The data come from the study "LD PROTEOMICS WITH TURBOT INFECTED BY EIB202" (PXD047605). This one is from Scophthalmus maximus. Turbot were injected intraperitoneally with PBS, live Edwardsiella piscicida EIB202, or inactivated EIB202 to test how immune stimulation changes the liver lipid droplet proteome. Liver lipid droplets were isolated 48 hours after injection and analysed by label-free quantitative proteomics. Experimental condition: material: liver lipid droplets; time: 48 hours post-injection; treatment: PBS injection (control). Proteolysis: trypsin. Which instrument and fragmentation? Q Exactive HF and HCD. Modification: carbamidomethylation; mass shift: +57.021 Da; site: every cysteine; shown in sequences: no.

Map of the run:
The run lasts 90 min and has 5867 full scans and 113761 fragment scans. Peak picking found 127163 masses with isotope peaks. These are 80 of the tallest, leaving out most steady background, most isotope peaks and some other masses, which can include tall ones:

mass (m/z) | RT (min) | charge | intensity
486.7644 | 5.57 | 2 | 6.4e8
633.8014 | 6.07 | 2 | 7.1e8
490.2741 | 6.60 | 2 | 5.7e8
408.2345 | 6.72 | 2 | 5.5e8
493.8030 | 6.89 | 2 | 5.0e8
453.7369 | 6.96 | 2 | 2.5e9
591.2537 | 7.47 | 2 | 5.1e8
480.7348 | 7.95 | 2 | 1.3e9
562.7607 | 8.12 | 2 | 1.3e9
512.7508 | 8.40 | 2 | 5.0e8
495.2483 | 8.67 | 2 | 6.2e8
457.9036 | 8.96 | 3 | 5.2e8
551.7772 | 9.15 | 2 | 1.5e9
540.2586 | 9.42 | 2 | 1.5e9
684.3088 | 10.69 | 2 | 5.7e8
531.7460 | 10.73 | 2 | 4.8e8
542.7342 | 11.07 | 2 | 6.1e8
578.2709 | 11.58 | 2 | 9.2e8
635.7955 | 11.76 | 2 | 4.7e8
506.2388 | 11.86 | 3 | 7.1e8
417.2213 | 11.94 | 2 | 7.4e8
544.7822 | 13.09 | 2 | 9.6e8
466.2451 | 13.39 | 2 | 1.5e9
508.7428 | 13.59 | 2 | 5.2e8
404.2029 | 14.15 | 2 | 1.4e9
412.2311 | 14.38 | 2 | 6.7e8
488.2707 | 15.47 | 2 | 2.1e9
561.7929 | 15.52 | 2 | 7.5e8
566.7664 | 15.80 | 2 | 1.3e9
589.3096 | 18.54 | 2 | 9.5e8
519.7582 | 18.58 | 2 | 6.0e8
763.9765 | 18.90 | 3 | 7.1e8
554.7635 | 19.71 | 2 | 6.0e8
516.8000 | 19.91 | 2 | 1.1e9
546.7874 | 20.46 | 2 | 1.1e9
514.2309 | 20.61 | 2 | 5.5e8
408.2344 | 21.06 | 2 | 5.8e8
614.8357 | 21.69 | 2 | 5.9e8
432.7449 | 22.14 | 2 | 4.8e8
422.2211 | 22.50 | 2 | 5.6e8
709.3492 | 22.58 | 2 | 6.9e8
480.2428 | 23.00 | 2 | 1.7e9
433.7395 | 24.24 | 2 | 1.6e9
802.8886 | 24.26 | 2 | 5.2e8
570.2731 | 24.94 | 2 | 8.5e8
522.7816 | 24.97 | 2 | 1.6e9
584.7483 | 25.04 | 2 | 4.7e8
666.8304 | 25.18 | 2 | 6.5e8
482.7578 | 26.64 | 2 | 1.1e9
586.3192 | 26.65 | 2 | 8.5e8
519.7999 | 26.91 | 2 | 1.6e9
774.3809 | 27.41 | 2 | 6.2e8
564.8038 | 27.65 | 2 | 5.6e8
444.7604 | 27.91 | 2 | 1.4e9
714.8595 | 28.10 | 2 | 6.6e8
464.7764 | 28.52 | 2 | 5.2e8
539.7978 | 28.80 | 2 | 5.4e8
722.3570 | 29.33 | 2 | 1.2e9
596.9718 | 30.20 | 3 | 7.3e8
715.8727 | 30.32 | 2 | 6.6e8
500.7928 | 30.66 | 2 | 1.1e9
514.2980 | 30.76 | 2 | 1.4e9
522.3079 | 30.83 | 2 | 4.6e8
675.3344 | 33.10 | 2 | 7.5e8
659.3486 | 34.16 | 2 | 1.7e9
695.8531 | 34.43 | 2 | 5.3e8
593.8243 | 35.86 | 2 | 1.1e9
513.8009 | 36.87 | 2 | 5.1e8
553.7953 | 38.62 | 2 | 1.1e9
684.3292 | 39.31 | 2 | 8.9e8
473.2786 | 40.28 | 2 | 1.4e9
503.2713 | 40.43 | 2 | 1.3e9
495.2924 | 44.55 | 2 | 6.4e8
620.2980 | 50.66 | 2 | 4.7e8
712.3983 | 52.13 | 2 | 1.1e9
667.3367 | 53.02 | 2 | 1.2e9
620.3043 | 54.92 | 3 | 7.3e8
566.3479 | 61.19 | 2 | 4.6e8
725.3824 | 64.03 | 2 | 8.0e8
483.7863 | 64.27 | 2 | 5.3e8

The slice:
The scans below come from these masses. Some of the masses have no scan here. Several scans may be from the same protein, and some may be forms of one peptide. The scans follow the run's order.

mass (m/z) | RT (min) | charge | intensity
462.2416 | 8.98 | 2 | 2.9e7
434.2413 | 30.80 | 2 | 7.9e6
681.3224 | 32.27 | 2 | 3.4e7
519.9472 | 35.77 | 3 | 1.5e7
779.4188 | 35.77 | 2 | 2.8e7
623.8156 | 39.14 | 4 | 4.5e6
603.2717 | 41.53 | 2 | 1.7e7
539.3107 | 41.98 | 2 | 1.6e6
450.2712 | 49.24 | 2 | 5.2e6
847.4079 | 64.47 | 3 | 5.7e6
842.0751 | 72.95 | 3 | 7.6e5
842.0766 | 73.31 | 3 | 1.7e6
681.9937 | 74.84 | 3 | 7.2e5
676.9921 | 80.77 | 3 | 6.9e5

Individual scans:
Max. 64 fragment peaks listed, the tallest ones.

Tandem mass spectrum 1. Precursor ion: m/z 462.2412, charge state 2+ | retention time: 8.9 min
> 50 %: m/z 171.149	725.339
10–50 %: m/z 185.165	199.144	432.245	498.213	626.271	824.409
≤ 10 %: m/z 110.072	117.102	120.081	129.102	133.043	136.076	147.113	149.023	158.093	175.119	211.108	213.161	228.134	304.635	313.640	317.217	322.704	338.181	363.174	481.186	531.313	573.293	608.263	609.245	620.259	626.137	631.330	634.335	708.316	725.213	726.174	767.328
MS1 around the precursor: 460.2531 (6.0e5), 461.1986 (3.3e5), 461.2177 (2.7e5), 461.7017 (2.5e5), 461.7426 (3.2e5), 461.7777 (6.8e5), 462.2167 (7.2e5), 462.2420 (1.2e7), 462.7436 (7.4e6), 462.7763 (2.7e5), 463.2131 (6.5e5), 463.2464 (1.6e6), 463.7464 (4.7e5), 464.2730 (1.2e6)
Hits:
  VVVQCYR	0.99
Source protein: Cytochrome P450 2F2-like (LOC118315599, A0A8D3CZF8)
Peak labels:
ion	m/z
C(cam) immonium	133.043
Y immonium	136.076
y1-17	158.093
a2	171.149
y1	175.119
b2	199.144
internal VQ	228.134
y4^2	313.640
y2	338.181
y5^2	363.174
y3-17	481.186
y3	498.213
y4-18	608.263
y4-17	609.245
y4	626.271
y5-17	708.316
y5	725.339
y6	824.409

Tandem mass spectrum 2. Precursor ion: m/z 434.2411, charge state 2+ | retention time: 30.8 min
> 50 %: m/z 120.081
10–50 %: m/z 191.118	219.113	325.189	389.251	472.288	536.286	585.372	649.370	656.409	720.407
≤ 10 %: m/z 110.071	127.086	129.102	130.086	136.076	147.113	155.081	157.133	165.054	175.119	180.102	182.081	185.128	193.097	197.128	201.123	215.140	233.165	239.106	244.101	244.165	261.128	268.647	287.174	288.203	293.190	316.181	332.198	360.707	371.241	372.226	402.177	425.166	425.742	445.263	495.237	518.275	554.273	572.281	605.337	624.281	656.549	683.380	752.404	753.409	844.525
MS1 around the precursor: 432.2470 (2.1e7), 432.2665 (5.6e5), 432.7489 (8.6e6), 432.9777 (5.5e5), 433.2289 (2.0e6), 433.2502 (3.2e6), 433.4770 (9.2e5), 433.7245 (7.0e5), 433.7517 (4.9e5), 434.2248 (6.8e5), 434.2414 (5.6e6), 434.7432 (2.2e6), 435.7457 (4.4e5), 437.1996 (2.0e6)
Hits:
  FALM(ox)TLR	0.99
Source protein: Cytochrome P450 2F2-like (LOC118315599, A0A8D3CZF8)
Peak labels:
ion	m/z
F immonium	120.081
internal AL-28	157.133
y1	175.119
internal AL	185.128
a2	191.118
internal TL-18	197.128
internal TL	215.140
b2	219.113
internal LM(ox)	261.128
y4^2	268.647
y2	288.203
y5-64^2	293.190
y5-18^2	316.181
y5^2	325.189
b3	332.198
y6^2	360.707
y3-18	371.241
y3-17	372.226
y3	389.251
y4-64	472.288
y4-18	518.275
y4	536.286
y5-64	585.372
y5	649.370
y6-64	656.409
y6	720.407

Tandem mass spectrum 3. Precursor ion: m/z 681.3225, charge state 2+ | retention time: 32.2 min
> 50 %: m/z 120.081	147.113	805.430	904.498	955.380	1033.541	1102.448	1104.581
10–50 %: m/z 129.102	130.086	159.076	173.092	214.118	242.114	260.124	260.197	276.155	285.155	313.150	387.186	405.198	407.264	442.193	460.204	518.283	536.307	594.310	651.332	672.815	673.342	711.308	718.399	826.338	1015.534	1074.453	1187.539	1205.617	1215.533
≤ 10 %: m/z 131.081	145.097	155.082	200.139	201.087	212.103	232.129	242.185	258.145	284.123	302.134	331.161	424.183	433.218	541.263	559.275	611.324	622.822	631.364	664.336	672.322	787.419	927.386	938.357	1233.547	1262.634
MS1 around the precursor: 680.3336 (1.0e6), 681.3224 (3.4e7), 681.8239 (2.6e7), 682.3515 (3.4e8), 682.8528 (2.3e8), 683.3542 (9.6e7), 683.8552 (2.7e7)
Hits:
  RFEYDDEFLK	0.99
Source protein: Cytochrome P450 2F2-like (LOC118315599, A0A8D3CZF8)
Peak labels:
ion	m/z
F immonium	120.081
y1-18	129.102
y1-17	130.086
y1	147.113
y2-18	242.185
y2	260.197
y3	407.264
b3	433.218
y4	536.307
y5	651.332
prec-18^2	672.322
prec-17^2	672.815
b5	711.308
b6	826.338
a7	927.386
b7-17	938.357
b7	955.380
a8	1074.453
b8	1102.448
a9	1187.539
b9	1215.533

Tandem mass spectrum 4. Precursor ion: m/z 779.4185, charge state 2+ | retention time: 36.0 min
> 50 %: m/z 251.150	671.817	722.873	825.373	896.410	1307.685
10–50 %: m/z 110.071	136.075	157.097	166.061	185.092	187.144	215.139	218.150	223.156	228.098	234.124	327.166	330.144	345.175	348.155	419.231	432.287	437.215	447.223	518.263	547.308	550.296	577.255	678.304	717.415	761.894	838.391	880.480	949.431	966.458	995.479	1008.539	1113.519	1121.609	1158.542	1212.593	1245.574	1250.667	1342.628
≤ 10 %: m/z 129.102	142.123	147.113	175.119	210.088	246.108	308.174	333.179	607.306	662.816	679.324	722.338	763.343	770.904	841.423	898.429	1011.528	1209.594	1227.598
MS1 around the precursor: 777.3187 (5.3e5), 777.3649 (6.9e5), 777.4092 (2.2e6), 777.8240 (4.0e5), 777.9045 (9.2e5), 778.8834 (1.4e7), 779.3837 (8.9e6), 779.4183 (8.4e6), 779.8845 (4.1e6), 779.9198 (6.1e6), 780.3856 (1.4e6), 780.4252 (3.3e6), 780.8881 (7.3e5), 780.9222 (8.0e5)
Hits:
  IHGELQYAVDTLAK	0.99
Source protein: Cytochrome P450 2F2-like (LOC118315599, A0A8D3CZF8)
Peak labels:
ion	m/z
H immonium	110.071
y1-18	129.102
Y immonium	136.075
y1	147.113
y2	218.150
a2	223.156
b2	251.150
b3	308.174
y4	432.287
b4	437.215
y5	547.308
b5	550.296
y7	717.415
y13^2	722.873
prec-17^2	770.904
b7	841.423
y8	880.480
y9	1008.539
b9	1011.528
y10	1121.609
b11-18	1209.594
b11	1227.598
y11	1250.667
y12	1307.685
Likely interfering peptide: ITPSYVAFTSEGER (2+), giving y1 175.119, b2 215.139, y5 577.255, y6 678.304, y7 825.373, y8 896.410, y9 995.479, y10 1158.542, y11 1245.574, y12 1342.628

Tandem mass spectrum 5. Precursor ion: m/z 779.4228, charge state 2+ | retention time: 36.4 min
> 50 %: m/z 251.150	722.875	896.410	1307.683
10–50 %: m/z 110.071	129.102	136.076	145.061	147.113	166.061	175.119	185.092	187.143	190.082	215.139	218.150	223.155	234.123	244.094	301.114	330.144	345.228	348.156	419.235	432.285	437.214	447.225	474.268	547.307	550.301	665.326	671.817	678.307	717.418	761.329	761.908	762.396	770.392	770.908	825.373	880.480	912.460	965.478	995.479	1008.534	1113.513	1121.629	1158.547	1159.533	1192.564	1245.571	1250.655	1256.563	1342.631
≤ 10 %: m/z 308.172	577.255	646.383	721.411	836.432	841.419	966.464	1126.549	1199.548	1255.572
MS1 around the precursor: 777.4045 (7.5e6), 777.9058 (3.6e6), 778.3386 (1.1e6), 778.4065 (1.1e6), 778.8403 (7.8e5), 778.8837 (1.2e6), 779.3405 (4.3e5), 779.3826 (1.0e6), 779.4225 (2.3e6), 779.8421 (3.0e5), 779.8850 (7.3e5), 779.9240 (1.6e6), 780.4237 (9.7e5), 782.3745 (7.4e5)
The same precursor as scan 4 and at about the same time. Shared peaks include scan 4's y5, y7, y8, y9, y10, y11, y12 and y13^2.
Hits:
  IHGELQYAVDTLAK	0.90
Source protein: Cytochrome P450 2F2-like (LOC118315599, A0A8D3CZF8)
Peak labels:
ion	m/z
H immonium	110.071
y1-18	129.102
Y immonium	136.076
y1	147.113
y2	218.150
a2	223.155
b2	251.150
b3	308.172
y4	432.285
b4	437.214
y5	547.307
b5	550.301
y6	646.383
y7	717.418
y13^2	722.875
prec-17^2	770.908
b7	841.419
y8	880.480
b8	912.460
y9	1008.534
y10	1121.629
b10	1126.549
y11	1250.655
y12	1307.683
Likely interfering peptide: ITPSYVAFTSEGER (2+), giving y1 175.119, b2 215.139, y5 577.255, y6 678.307, y7 825.373, y8 896.410, y9 995.479, y10 1158.547, y11 1245.571, y12 1342.631

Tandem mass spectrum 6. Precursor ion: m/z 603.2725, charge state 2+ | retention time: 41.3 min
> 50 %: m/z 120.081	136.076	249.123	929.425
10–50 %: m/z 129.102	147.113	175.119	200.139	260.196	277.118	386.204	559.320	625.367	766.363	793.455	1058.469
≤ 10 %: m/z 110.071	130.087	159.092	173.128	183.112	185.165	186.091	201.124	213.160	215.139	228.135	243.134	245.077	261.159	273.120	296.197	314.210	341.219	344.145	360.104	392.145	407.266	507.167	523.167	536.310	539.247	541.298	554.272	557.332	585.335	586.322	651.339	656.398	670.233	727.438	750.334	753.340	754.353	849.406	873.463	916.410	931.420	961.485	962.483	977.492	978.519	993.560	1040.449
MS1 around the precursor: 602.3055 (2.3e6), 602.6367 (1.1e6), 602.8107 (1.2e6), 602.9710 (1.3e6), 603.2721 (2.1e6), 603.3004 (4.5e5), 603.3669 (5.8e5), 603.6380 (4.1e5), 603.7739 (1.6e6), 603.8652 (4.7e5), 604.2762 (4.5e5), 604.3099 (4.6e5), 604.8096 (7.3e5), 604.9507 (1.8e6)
Compared with scan 3, the neutral mass is about 156.10 Da lighter. The peaks in common include scan 3's y1, y2, y3, y4 and y5. Moved by the same mass: that scan's b3 to 277.118 (b2 here), b6 to 670.233 (b5 here).
Hits:
  FEYDDEFLK	0.99
Source protein: Cytochrome P450 2F2-like (LOC118315599, A0A8D3CZF8)
Peak labels:
ion	m/z
F immonium	120.081
y1-18	129.102
y1-17	130.087
Y immonium	136.076
y1	147.113
internal DE	245.077
a2	249.123
y2	260.196
internal FL	261.159
b2	277.118
internal DDE	360.104
internal DEF	392.145
y3	407.266
internal EYDD	523.167
y4	536.310
y5	651.339
b5	670.233
y6	766.363
y7	929.425
y8-18	1040.449
y8	1058.469

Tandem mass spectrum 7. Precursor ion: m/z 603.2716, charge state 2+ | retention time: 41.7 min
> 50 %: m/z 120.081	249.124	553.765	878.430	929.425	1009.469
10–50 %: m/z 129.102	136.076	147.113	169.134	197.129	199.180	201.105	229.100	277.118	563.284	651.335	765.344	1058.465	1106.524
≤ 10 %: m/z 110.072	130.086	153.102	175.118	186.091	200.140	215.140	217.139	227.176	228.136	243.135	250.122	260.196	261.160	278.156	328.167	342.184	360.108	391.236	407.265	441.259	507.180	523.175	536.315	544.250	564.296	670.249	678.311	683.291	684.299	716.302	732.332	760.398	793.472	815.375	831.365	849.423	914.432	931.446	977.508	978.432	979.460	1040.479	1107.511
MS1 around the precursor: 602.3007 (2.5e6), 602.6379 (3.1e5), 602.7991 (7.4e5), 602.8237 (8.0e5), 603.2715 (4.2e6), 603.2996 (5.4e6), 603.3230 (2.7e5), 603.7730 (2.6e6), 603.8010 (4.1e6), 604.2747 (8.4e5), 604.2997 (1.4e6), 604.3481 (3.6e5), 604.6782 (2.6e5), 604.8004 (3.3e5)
Same precursor as scan 6 and at about the same time. Recurring here: that scan's b2, y1, y2, y3, y5, y7 and y8.
Hits:
  FEYDDEFLK	0.99
Source protein: Cytochrome P450 2F2-like (LOC118315599, A0A8D3CZF8)
Peak labels:
ion	m/z
F immonium	120.081
y1-18	129.102
y1-17	130.086
Y immonium	136.076
y1	147.113
a2	249.124
y2	260.196
b2	277.118
y3	407.265
y5	651.335
y7	929.425
y8	1058.465
Likely interfering peptide: VPMLSDGDLMK (2+), giving b2 197.129, b3 328.167, y3 391.236, y5 563.284, y6 678.311, y7 765.344, y8 878.430, y9 1009.469, y10 1106.524

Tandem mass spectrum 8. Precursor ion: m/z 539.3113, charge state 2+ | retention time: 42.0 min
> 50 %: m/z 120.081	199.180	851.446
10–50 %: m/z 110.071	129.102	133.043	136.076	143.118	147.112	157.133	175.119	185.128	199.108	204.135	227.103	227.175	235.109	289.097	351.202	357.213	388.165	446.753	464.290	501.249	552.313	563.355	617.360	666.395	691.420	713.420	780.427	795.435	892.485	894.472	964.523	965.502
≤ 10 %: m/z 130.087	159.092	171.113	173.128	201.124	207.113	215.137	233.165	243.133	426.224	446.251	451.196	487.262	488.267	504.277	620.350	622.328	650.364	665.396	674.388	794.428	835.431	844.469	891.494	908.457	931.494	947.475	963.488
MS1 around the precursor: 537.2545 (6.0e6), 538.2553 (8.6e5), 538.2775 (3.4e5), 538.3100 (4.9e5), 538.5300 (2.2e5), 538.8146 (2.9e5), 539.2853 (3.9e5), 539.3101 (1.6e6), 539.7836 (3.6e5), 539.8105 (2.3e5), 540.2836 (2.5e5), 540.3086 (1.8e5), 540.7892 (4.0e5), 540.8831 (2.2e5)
Hits:
  IICQVLFGK	0.99
Source protein: Cytochrome P450 2F2-like (LOC118315599, A0A8D3CZF8)
Peak labels:
ion	m/z
F immonium	120.081
y1-18	129.102
y1-17	130.087
C(cam) immonium	133.043
y1	147.112
a2	199.180
y2	204.135
b2	227.175
y3	351.202
internal CQV	388.165
y7^2	426.224
y4	464.290
internal ICQV	501.249
y5	563.355
y6-17	674.388
y6	691.420
y7	851.446
b8	931.494
y8	964.523

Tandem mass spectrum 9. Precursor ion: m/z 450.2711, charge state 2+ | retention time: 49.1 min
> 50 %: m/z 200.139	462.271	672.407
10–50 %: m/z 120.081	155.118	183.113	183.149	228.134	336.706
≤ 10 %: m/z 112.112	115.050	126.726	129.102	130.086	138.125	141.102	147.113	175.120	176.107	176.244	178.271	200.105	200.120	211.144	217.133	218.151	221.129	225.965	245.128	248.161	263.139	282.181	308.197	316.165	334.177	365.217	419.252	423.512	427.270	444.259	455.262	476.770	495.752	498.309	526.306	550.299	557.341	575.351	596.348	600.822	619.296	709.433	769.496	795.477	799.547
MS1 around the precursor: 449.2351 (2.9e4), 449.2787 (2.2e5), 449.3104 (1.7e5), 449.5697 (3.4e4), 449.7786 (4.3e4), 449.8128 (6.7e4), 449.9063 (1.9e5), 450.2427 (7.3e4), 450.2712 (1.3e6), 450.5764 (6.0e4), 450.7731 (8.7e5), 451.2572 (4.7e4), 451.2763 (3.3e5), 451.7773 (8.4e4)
Hits:
  NLPLPFAK	0.98
Source protein: Cytochrome P450 2F2-like (LOC118315599, A0A8D3CZF8)
Peak labels:
ion	m/z
F immonium	120.081
y1-18	129.102
y1-17	130.086
y1	147.113
internal LP-28	183.149
a2	200.139
internal LP	211.144
internal PF-28	217.133
y2	218.151
b2	228.134
internal PF	245.128
internal PLP	308.197
internal PFA	316.165
y6^2	336.706
y3	365.217
y4-18	444.259
internal PLPF	455.262
y4	462.271
internal PLPFA	526.306
y5	575.351
y6	672.407

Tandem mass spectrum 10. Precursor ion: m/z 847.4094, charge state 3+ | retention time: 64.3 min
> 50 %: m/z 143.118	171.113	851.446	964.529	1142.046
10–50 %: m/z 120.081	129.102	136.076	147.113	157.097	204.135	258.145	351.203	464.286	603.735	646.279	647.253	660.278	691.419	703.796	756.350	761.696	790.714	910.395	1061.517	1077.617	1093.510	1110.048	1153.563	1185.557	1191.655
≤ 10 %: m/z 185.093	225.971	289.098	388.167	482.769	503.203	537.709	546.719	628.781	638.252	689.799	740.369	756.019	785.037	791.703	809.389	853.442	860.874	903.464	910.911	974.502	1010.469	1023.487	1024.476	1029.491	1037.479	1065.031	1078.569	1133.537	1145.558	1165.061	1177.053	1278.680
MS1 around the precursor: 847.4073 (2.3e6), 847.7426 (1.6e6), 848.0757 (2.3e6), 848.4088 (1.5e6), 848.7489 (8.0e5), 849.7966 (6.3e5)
Against scan 8, the neutral mass is about 1462.60 Da heavier. Recurring here: scan 8's y1, y2, y3, y4, y6, y7 and y8.
Hits:
  AVSPGAM(ox)FHNM(ox)SSNIICQVLFGK	0.99
Source protein: Cytochrome P450 2F2-like (LOC118315599, A0A8D3CZF8)
Peak labels:
ion	m/z
F immonium	120.081
y1-18	129.102
a2	143.118
y1	147.113
internal SP-28	157.097
b2	171.113
internal SP	185.093
y2	204.135
b3	258.145
internal CQ	289.098
y3	351.203
internal CQV	388.167
y4	464.286
y8^2	482.769
y6	691.419
y20^3	761.696
y7	851.446
y8	964.529
y17^2	1029.491
y19-64^2	1061.517
y9	1077.617
y19^2	1093.510
y20-64^2	1110.048
y20-17^2	1133.537
y20^2	1142.046
y21-64^2	1153.563
y21-17^2	1177.053
y21^2	1185.557
y10	1191.655
y11	1278.680

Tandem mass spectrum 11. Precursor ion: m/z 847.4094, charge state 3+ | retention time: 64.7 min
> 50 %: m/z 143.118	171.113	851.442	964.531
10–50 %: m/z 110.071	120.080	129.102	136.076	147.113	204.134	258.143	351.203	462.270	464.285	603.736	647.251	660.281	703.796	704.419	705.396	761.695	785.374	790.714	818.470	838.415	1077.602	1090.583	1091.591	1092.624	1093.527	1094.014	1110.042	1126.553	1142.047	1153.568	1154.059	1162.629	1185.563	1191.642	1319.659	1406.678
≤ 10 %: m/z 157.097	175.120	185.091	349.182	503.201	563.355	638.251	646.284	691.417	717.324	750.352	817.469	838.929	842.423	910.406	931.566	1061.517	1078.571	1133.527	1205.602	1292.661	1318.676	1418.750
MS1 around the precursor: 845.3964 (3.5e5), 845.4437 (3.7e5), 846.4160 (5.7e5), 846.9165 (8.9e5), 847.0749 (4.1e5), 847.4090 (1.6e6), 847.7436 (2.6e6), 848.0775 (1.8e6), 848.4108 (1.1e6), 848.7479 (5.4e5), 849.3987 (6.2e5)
Same precursor as scan 10 and at about the same time. Recurring here: that scan's y7, y8, y9, y10, y19^2, y20^2, y20^3 and y21^2.
Hits:
  AVSPGAM(ox)FHNM(ox)SSNIICQVLFGK	0.99
Source protein: Cytochrome P450 2F2-like (LOC118315599, A0A8D3CZF8)
Peak labels:
ion	m/z
H immonium	110.071
F immonium	120.080
y1-18	129.102
a2	143.118
y1	147.113
internal SP-28	157.097
b2	171.113
internal SP	185.091
y2	204.134
b3	258.143
y3	351.203
y4	464.285
y5	563.355
y6	691.417
y20^3	761.695
y7	851.442
y8	964.531
y19-64^2	1061.517
y9	1077.602
y19^2	1093.527
y20-64^2	1110.042
y20-17^2	1133.527
y20^2	1142.047
y21^2	1185.563
y10	1191.642

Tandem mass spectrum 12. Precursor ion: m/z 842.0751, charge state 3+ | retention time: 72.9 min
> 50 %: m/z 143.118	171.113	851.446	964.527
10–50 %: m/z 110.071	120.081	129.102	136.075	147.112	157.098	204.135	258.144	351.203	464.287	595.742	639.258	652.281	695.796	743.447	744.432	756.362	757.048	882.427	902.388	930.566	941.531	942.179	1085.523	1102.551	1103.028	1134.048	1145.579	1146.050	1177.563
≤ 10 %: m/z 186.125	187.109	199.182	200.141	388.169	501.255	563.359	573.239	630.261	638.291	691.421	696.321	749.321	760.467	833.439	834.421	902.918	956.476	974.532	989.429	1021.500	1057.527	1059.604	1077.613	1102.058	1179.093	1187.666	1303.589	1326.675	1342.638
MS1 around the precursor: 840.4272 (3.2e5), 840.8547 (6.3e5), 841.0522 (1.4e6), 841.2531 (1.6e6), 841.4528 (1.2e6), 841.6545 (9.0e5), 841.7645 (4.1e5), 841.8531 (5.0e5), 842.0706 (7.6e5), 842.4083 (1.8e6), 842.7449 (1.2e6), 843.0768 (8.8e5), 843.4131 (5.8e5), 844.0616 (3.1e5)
Compared with scan 10, this peptide measures about 16.00 Da lighter. Shared peaks include that scan's y1, y2, y3, y4, y6, y7, y8 and y9. Moved by the same mass, divided by the ion's charge: scan 10's y17^2 to 1021.500, y19^2 to 1085.523, y20^2 to 1134.048, y20^3 to 756.362, y21^2 to 1177.563.
Hits:
  AVSPGAMFHNM(ox)SSNIICQVLFGK	0.90
  AVSPGAM(ox)FHNMSSNIICQVLFGK	0.05
Source protein: Cytochrome P450 2F2-like (LOC118315599, A0A8D3CZF8)
Peak labels, assuming the first:
ion	m/z
H immonium	110.071
F immonium	120.081
y1-18	129.102
a2	143.118
y1	147.112
b2	171.113
y2-18	186.125
y2-17	187.109
y2	204.135
b3	258.144
y3	351.203
y4	464.287
y5	563.359
y6	691.421
y20^3	756.362
y7-17	834.421
y7	851.446
y15^2	882.427
y8	964.527
y17^2	1021.500
y9	1077.613
y19^2	1085.523
y20^2	1134.048
y21^2	1177.563

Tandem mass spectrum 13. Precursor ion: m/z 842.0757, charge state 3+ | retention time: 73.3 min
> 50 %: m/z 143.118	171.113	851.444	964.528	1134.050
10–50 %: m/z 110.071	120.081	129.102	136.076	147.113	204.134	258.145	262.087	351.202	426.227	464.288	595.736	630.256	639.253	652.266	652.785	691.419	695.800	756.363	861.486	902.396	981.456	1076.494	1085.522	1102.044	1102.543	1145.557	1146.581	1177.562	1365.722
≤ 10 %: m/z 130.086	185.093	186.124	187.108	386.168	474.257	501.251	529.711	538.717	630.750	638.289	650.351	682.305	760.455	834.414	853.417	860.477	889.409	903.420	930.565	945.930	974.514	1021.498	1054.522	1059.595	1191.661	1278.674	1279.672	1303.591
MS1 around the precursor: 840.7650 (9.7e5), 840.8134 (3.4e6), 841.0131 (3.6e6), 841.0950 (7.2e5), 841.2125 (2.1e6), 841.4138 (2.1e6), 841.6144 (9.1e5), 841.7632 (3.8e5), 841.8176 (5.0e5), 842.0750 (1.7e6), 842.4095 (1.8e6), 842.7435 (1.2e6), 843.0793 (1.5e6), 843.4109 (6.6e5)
Same precursor as scan 12 and at about the same time. Shared peaks include scan 12's y6, y7, y8, y17^2, y19^2, y20^2, y20^3 and y21^2.
Hits:
  AVSPGAMFHNM(ox)SSNIICQVLFGK	0.55
  AVSPGAM(ox)FHNMSSNIICQVLFGK	0.40
Source protein: Cytochrome P450 2F2-like (LOC118315599, A0A8D3CZF8)
Peak labels, assuming the first:
ion	m/z
H immonium	110.071
F immonium	120.081
y1-18	129.102
y1-17	130.086
a2	143.118
y1	147.113
b2	171.113
internal SP	185.093
y2-18	186.124
y2-17	187.108
y2	204.134
b3	258.145
internal NM(ox)	262.087
y3	351.202
y7^2	426.227
y4	464.288
y8-17^2	474.257
internal NIIC	501.251
y6	691.419
y20^3	756.363
y7-17	834.414
y7	851.444
y8	964.528
b18^2	981.456
y17^2	1021.498
y19-18^2	1076.494
y19^2	1085.522
y20-64^2	1102.044
y20-64^2 iso1	1102.543
y20^2	1134.050
y21-64^2	1145.557
y21^2	1177.562
y10	1191.661
y11	1278.674
y11 iso1	1279.672
y12	1365.722

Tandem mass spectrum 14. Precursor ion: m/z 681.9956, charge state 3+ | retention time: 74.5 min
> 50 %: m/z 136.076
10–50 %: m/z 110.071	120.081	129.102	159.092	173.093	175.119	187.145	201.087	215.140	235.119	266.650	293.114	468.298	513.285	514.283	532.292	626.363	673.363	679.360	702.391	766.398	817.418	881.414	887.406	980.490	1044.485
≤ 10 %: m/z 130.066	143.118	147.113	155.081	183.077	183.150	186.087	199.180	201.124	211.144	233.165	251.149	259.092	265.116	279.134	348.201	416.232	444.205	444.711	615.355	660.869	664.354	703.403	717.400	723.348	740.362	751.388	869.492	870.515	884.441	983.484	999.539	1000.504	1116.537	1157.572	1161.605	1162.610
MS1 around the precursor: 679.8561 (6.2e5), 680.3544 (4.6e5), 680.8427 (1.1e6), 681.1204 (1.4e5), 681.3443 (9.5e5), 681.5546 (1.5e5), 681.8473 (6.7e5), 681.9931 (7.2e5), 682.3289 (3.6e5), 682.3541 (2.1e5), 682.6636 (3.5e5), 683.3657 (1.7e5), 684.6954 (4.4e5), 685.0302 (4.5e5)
Hits:
  ITNGPWAM(ox)LYDSFPM(ox)IR	0.99
Source protein: Cytochrome P450 2F2-like (LOC118315599, A0A8D3CZF8)
Peak labels:
ion	m/z
F immonium	120.081
Y immonium	136.076
internal GP	155.081
W immonium	159.092
y1	175.119
a2	187.145
b2	215.140
y4^2	266.650
y4-64	468.298
y4-18	514.283
y4	532.292
y5	679.360
y6-64	702.391
b7-17	723.348
b7	740.362
y6	766.398
y7-64	817.418
y7	881.414
b8	887.406
y8-64	980.490
b9-17	983.484
b9	1000.504
y8	1044.485
y9	1157.572

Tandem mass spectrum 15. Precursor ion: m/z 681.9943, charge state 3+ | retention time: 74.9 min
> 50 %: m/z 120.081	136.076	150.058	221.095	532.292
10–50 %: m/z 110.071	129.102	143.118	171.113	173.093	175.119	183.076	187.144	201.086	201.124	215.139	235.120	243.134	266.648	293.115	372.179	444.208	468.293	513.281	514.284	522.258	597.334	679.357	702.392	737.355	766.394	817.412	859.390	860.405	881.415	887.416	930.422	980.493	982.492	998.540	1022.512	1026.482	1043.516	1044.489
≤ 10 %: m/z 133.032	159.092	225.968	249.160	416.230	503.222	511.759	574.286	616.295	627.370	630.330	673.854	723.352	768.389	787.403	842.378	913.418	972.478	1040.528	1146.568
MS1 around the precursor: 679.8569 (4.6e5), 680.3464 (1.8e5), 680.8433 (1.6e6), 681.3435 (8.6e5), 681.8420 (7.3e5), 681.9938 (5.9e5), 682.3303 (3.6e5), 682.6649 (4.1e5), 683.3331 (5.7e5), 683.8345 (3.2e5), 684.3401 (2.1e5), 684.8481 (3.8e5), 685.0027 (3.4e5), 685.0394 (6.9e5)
Same precursor as scan 14 and at about the same time. Recurring here: that scan's b8, y1, y4, y4^2, y5, y6, y7 and y8.
Hits:
  ITNGPWAM(ox)LYDSFPM(ox)IR	0.99
Source protein: Cytochrome P450 2F2-like (LOC118315599, A0A8D3CZF8)
Peak labels:
ion	m/z
F immonium	120.081
Y immonium	136.076
W immonium	159.092
y1	175.119
a2	187.144
b2	215.139
y4^2	266.648
y4-64	468.293
y4-18	514.284
y4	532.292
y5	679.357
y6-64	702.392
b7-17	723.352
y6	766.394
y7	881.415
b8	887.416
b9-18	982.492
y8-18	1026.482
y8	1044.489

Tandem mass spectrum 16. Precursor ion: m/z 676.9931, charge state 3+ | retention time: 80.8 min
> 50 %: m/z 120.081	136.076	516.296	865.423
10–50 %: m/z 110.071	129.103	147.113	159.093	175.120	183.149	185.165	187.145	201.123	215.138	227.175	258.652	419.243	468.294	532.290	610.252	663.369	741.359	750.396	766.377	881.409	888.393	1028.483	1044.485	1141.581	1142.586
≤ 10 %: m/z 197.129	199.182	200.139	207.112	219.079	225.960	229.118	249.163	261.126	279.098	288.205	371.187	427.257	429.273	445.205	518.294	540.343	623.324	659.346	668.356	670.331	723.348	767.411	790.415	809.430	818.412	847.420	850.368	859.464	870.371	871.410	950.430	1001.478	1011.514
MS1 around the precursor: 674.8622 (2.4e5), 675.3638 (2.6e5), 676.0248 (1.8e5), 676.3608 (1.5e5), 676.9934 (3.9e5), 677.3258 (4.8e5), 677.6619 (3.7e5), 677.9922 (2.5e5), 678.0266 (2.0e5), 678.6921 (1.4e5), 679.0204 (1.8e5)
Hits:
  ITN(deam)GPWAM(ox)LYDSFPMIR	0.90
Source protein: Cytochrome P450 2F2-like (LOC118315599, A0A8D3CZF8)
Peak labels:
ion	m/z
F immonium	120.081
Y immonium	136.076
W immonium	159.093
y1	175.120
a2	187.145
b2-18	197.129
b2	215.138
internal AM(ox)	219.079
y4^2	258.652
internal M(ox)L	261.126
internal YD	279.098
y2	288.205
y3	419.243
y4	516.296
y5	663.369
b6	670.331
b7-18	723.348
b7	741.359
y6	750.396
y7-18	847.420
y7	865.423
b8-18	870.371
b8	888.393
b9	1001.478
y8	1028.483
y9	1141.581
y9 iso1	1142.586

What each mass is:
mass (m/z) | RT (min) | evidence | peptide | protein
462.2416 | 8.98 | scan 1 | VVVQCYR | Cytochrome P450 2F2-like (A0A8D3CZF8)
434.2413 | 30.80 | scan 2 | FALM(ox)TLR | Cytochrome P450 2F2-like (A0A8D3CZF8)
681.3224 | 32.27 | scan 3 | RFEYDDEFLK | Cytochrome P450 2F2-like (A0A8D3CZF8)
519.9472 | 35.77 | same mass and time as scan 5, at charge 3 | IHGELQYAVDTLAK | Cytochrome P450 2F2-like (A0A8D3CZF8)
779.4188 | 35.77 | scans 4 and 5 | IHGELQYAVDTLAK | Cytochrome P450 2F2-like (A0A8D3CZF8)
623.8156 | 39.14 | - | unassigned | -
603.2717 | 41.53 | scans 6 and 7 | FEYDDEFLK | Cytochrome P450 2F2-like (A0A8D3CZF8)
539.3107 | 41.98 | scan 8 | IICQVLFGK | Cytochrome P450 2F2-like (A0A8D3CZF8)
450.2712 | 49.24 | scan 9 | NLPLPFAK | Cytochrome P450 2F2-like (A0A8D3CZF8)
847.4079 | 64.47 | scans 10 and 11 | AVSPGAM(ox)FHNM(ox)SSNIICQVLFGK | Cytochrome P450 2F2-like (A0A8D3CZF8)
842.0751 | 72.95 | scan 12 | AVSPGAMFHNM(ox)SSNIICQVLFGK (site uncertain) | Cytochrome P450 2F2-like (A0A8D3CZF8)
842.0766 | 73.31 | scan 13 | AVSPGAMFHNM(ox)SSNIICQVLFGK (site uncertain) | Cytochrome P450 2F2-like (A0A8D3CZF8)
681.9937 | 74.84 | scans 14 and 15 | ITNGPWAM(ox)LYDSFPM(ox)IR | Cytochrome P450 2F2-like (A0A8D3CZF8)
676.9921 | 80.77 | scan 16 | ITN(deam)GPWAM(ox)LYDSFPMIR | Cytochrome P450 2F2-like (A0A8D3CZF8)

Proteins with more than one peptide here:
- Scans 1, 2, 3, 4, 5, 6, 7, 8, 9, 10, 11, 12, 13, 14, 15 and 16: 9 peptides of Cytochrome P450 2F2-like (LOC118315599, A0A8D3CZF8). These scans cover residues 178-184, 197-210, 215-254 and 259-283 of its 541 residues.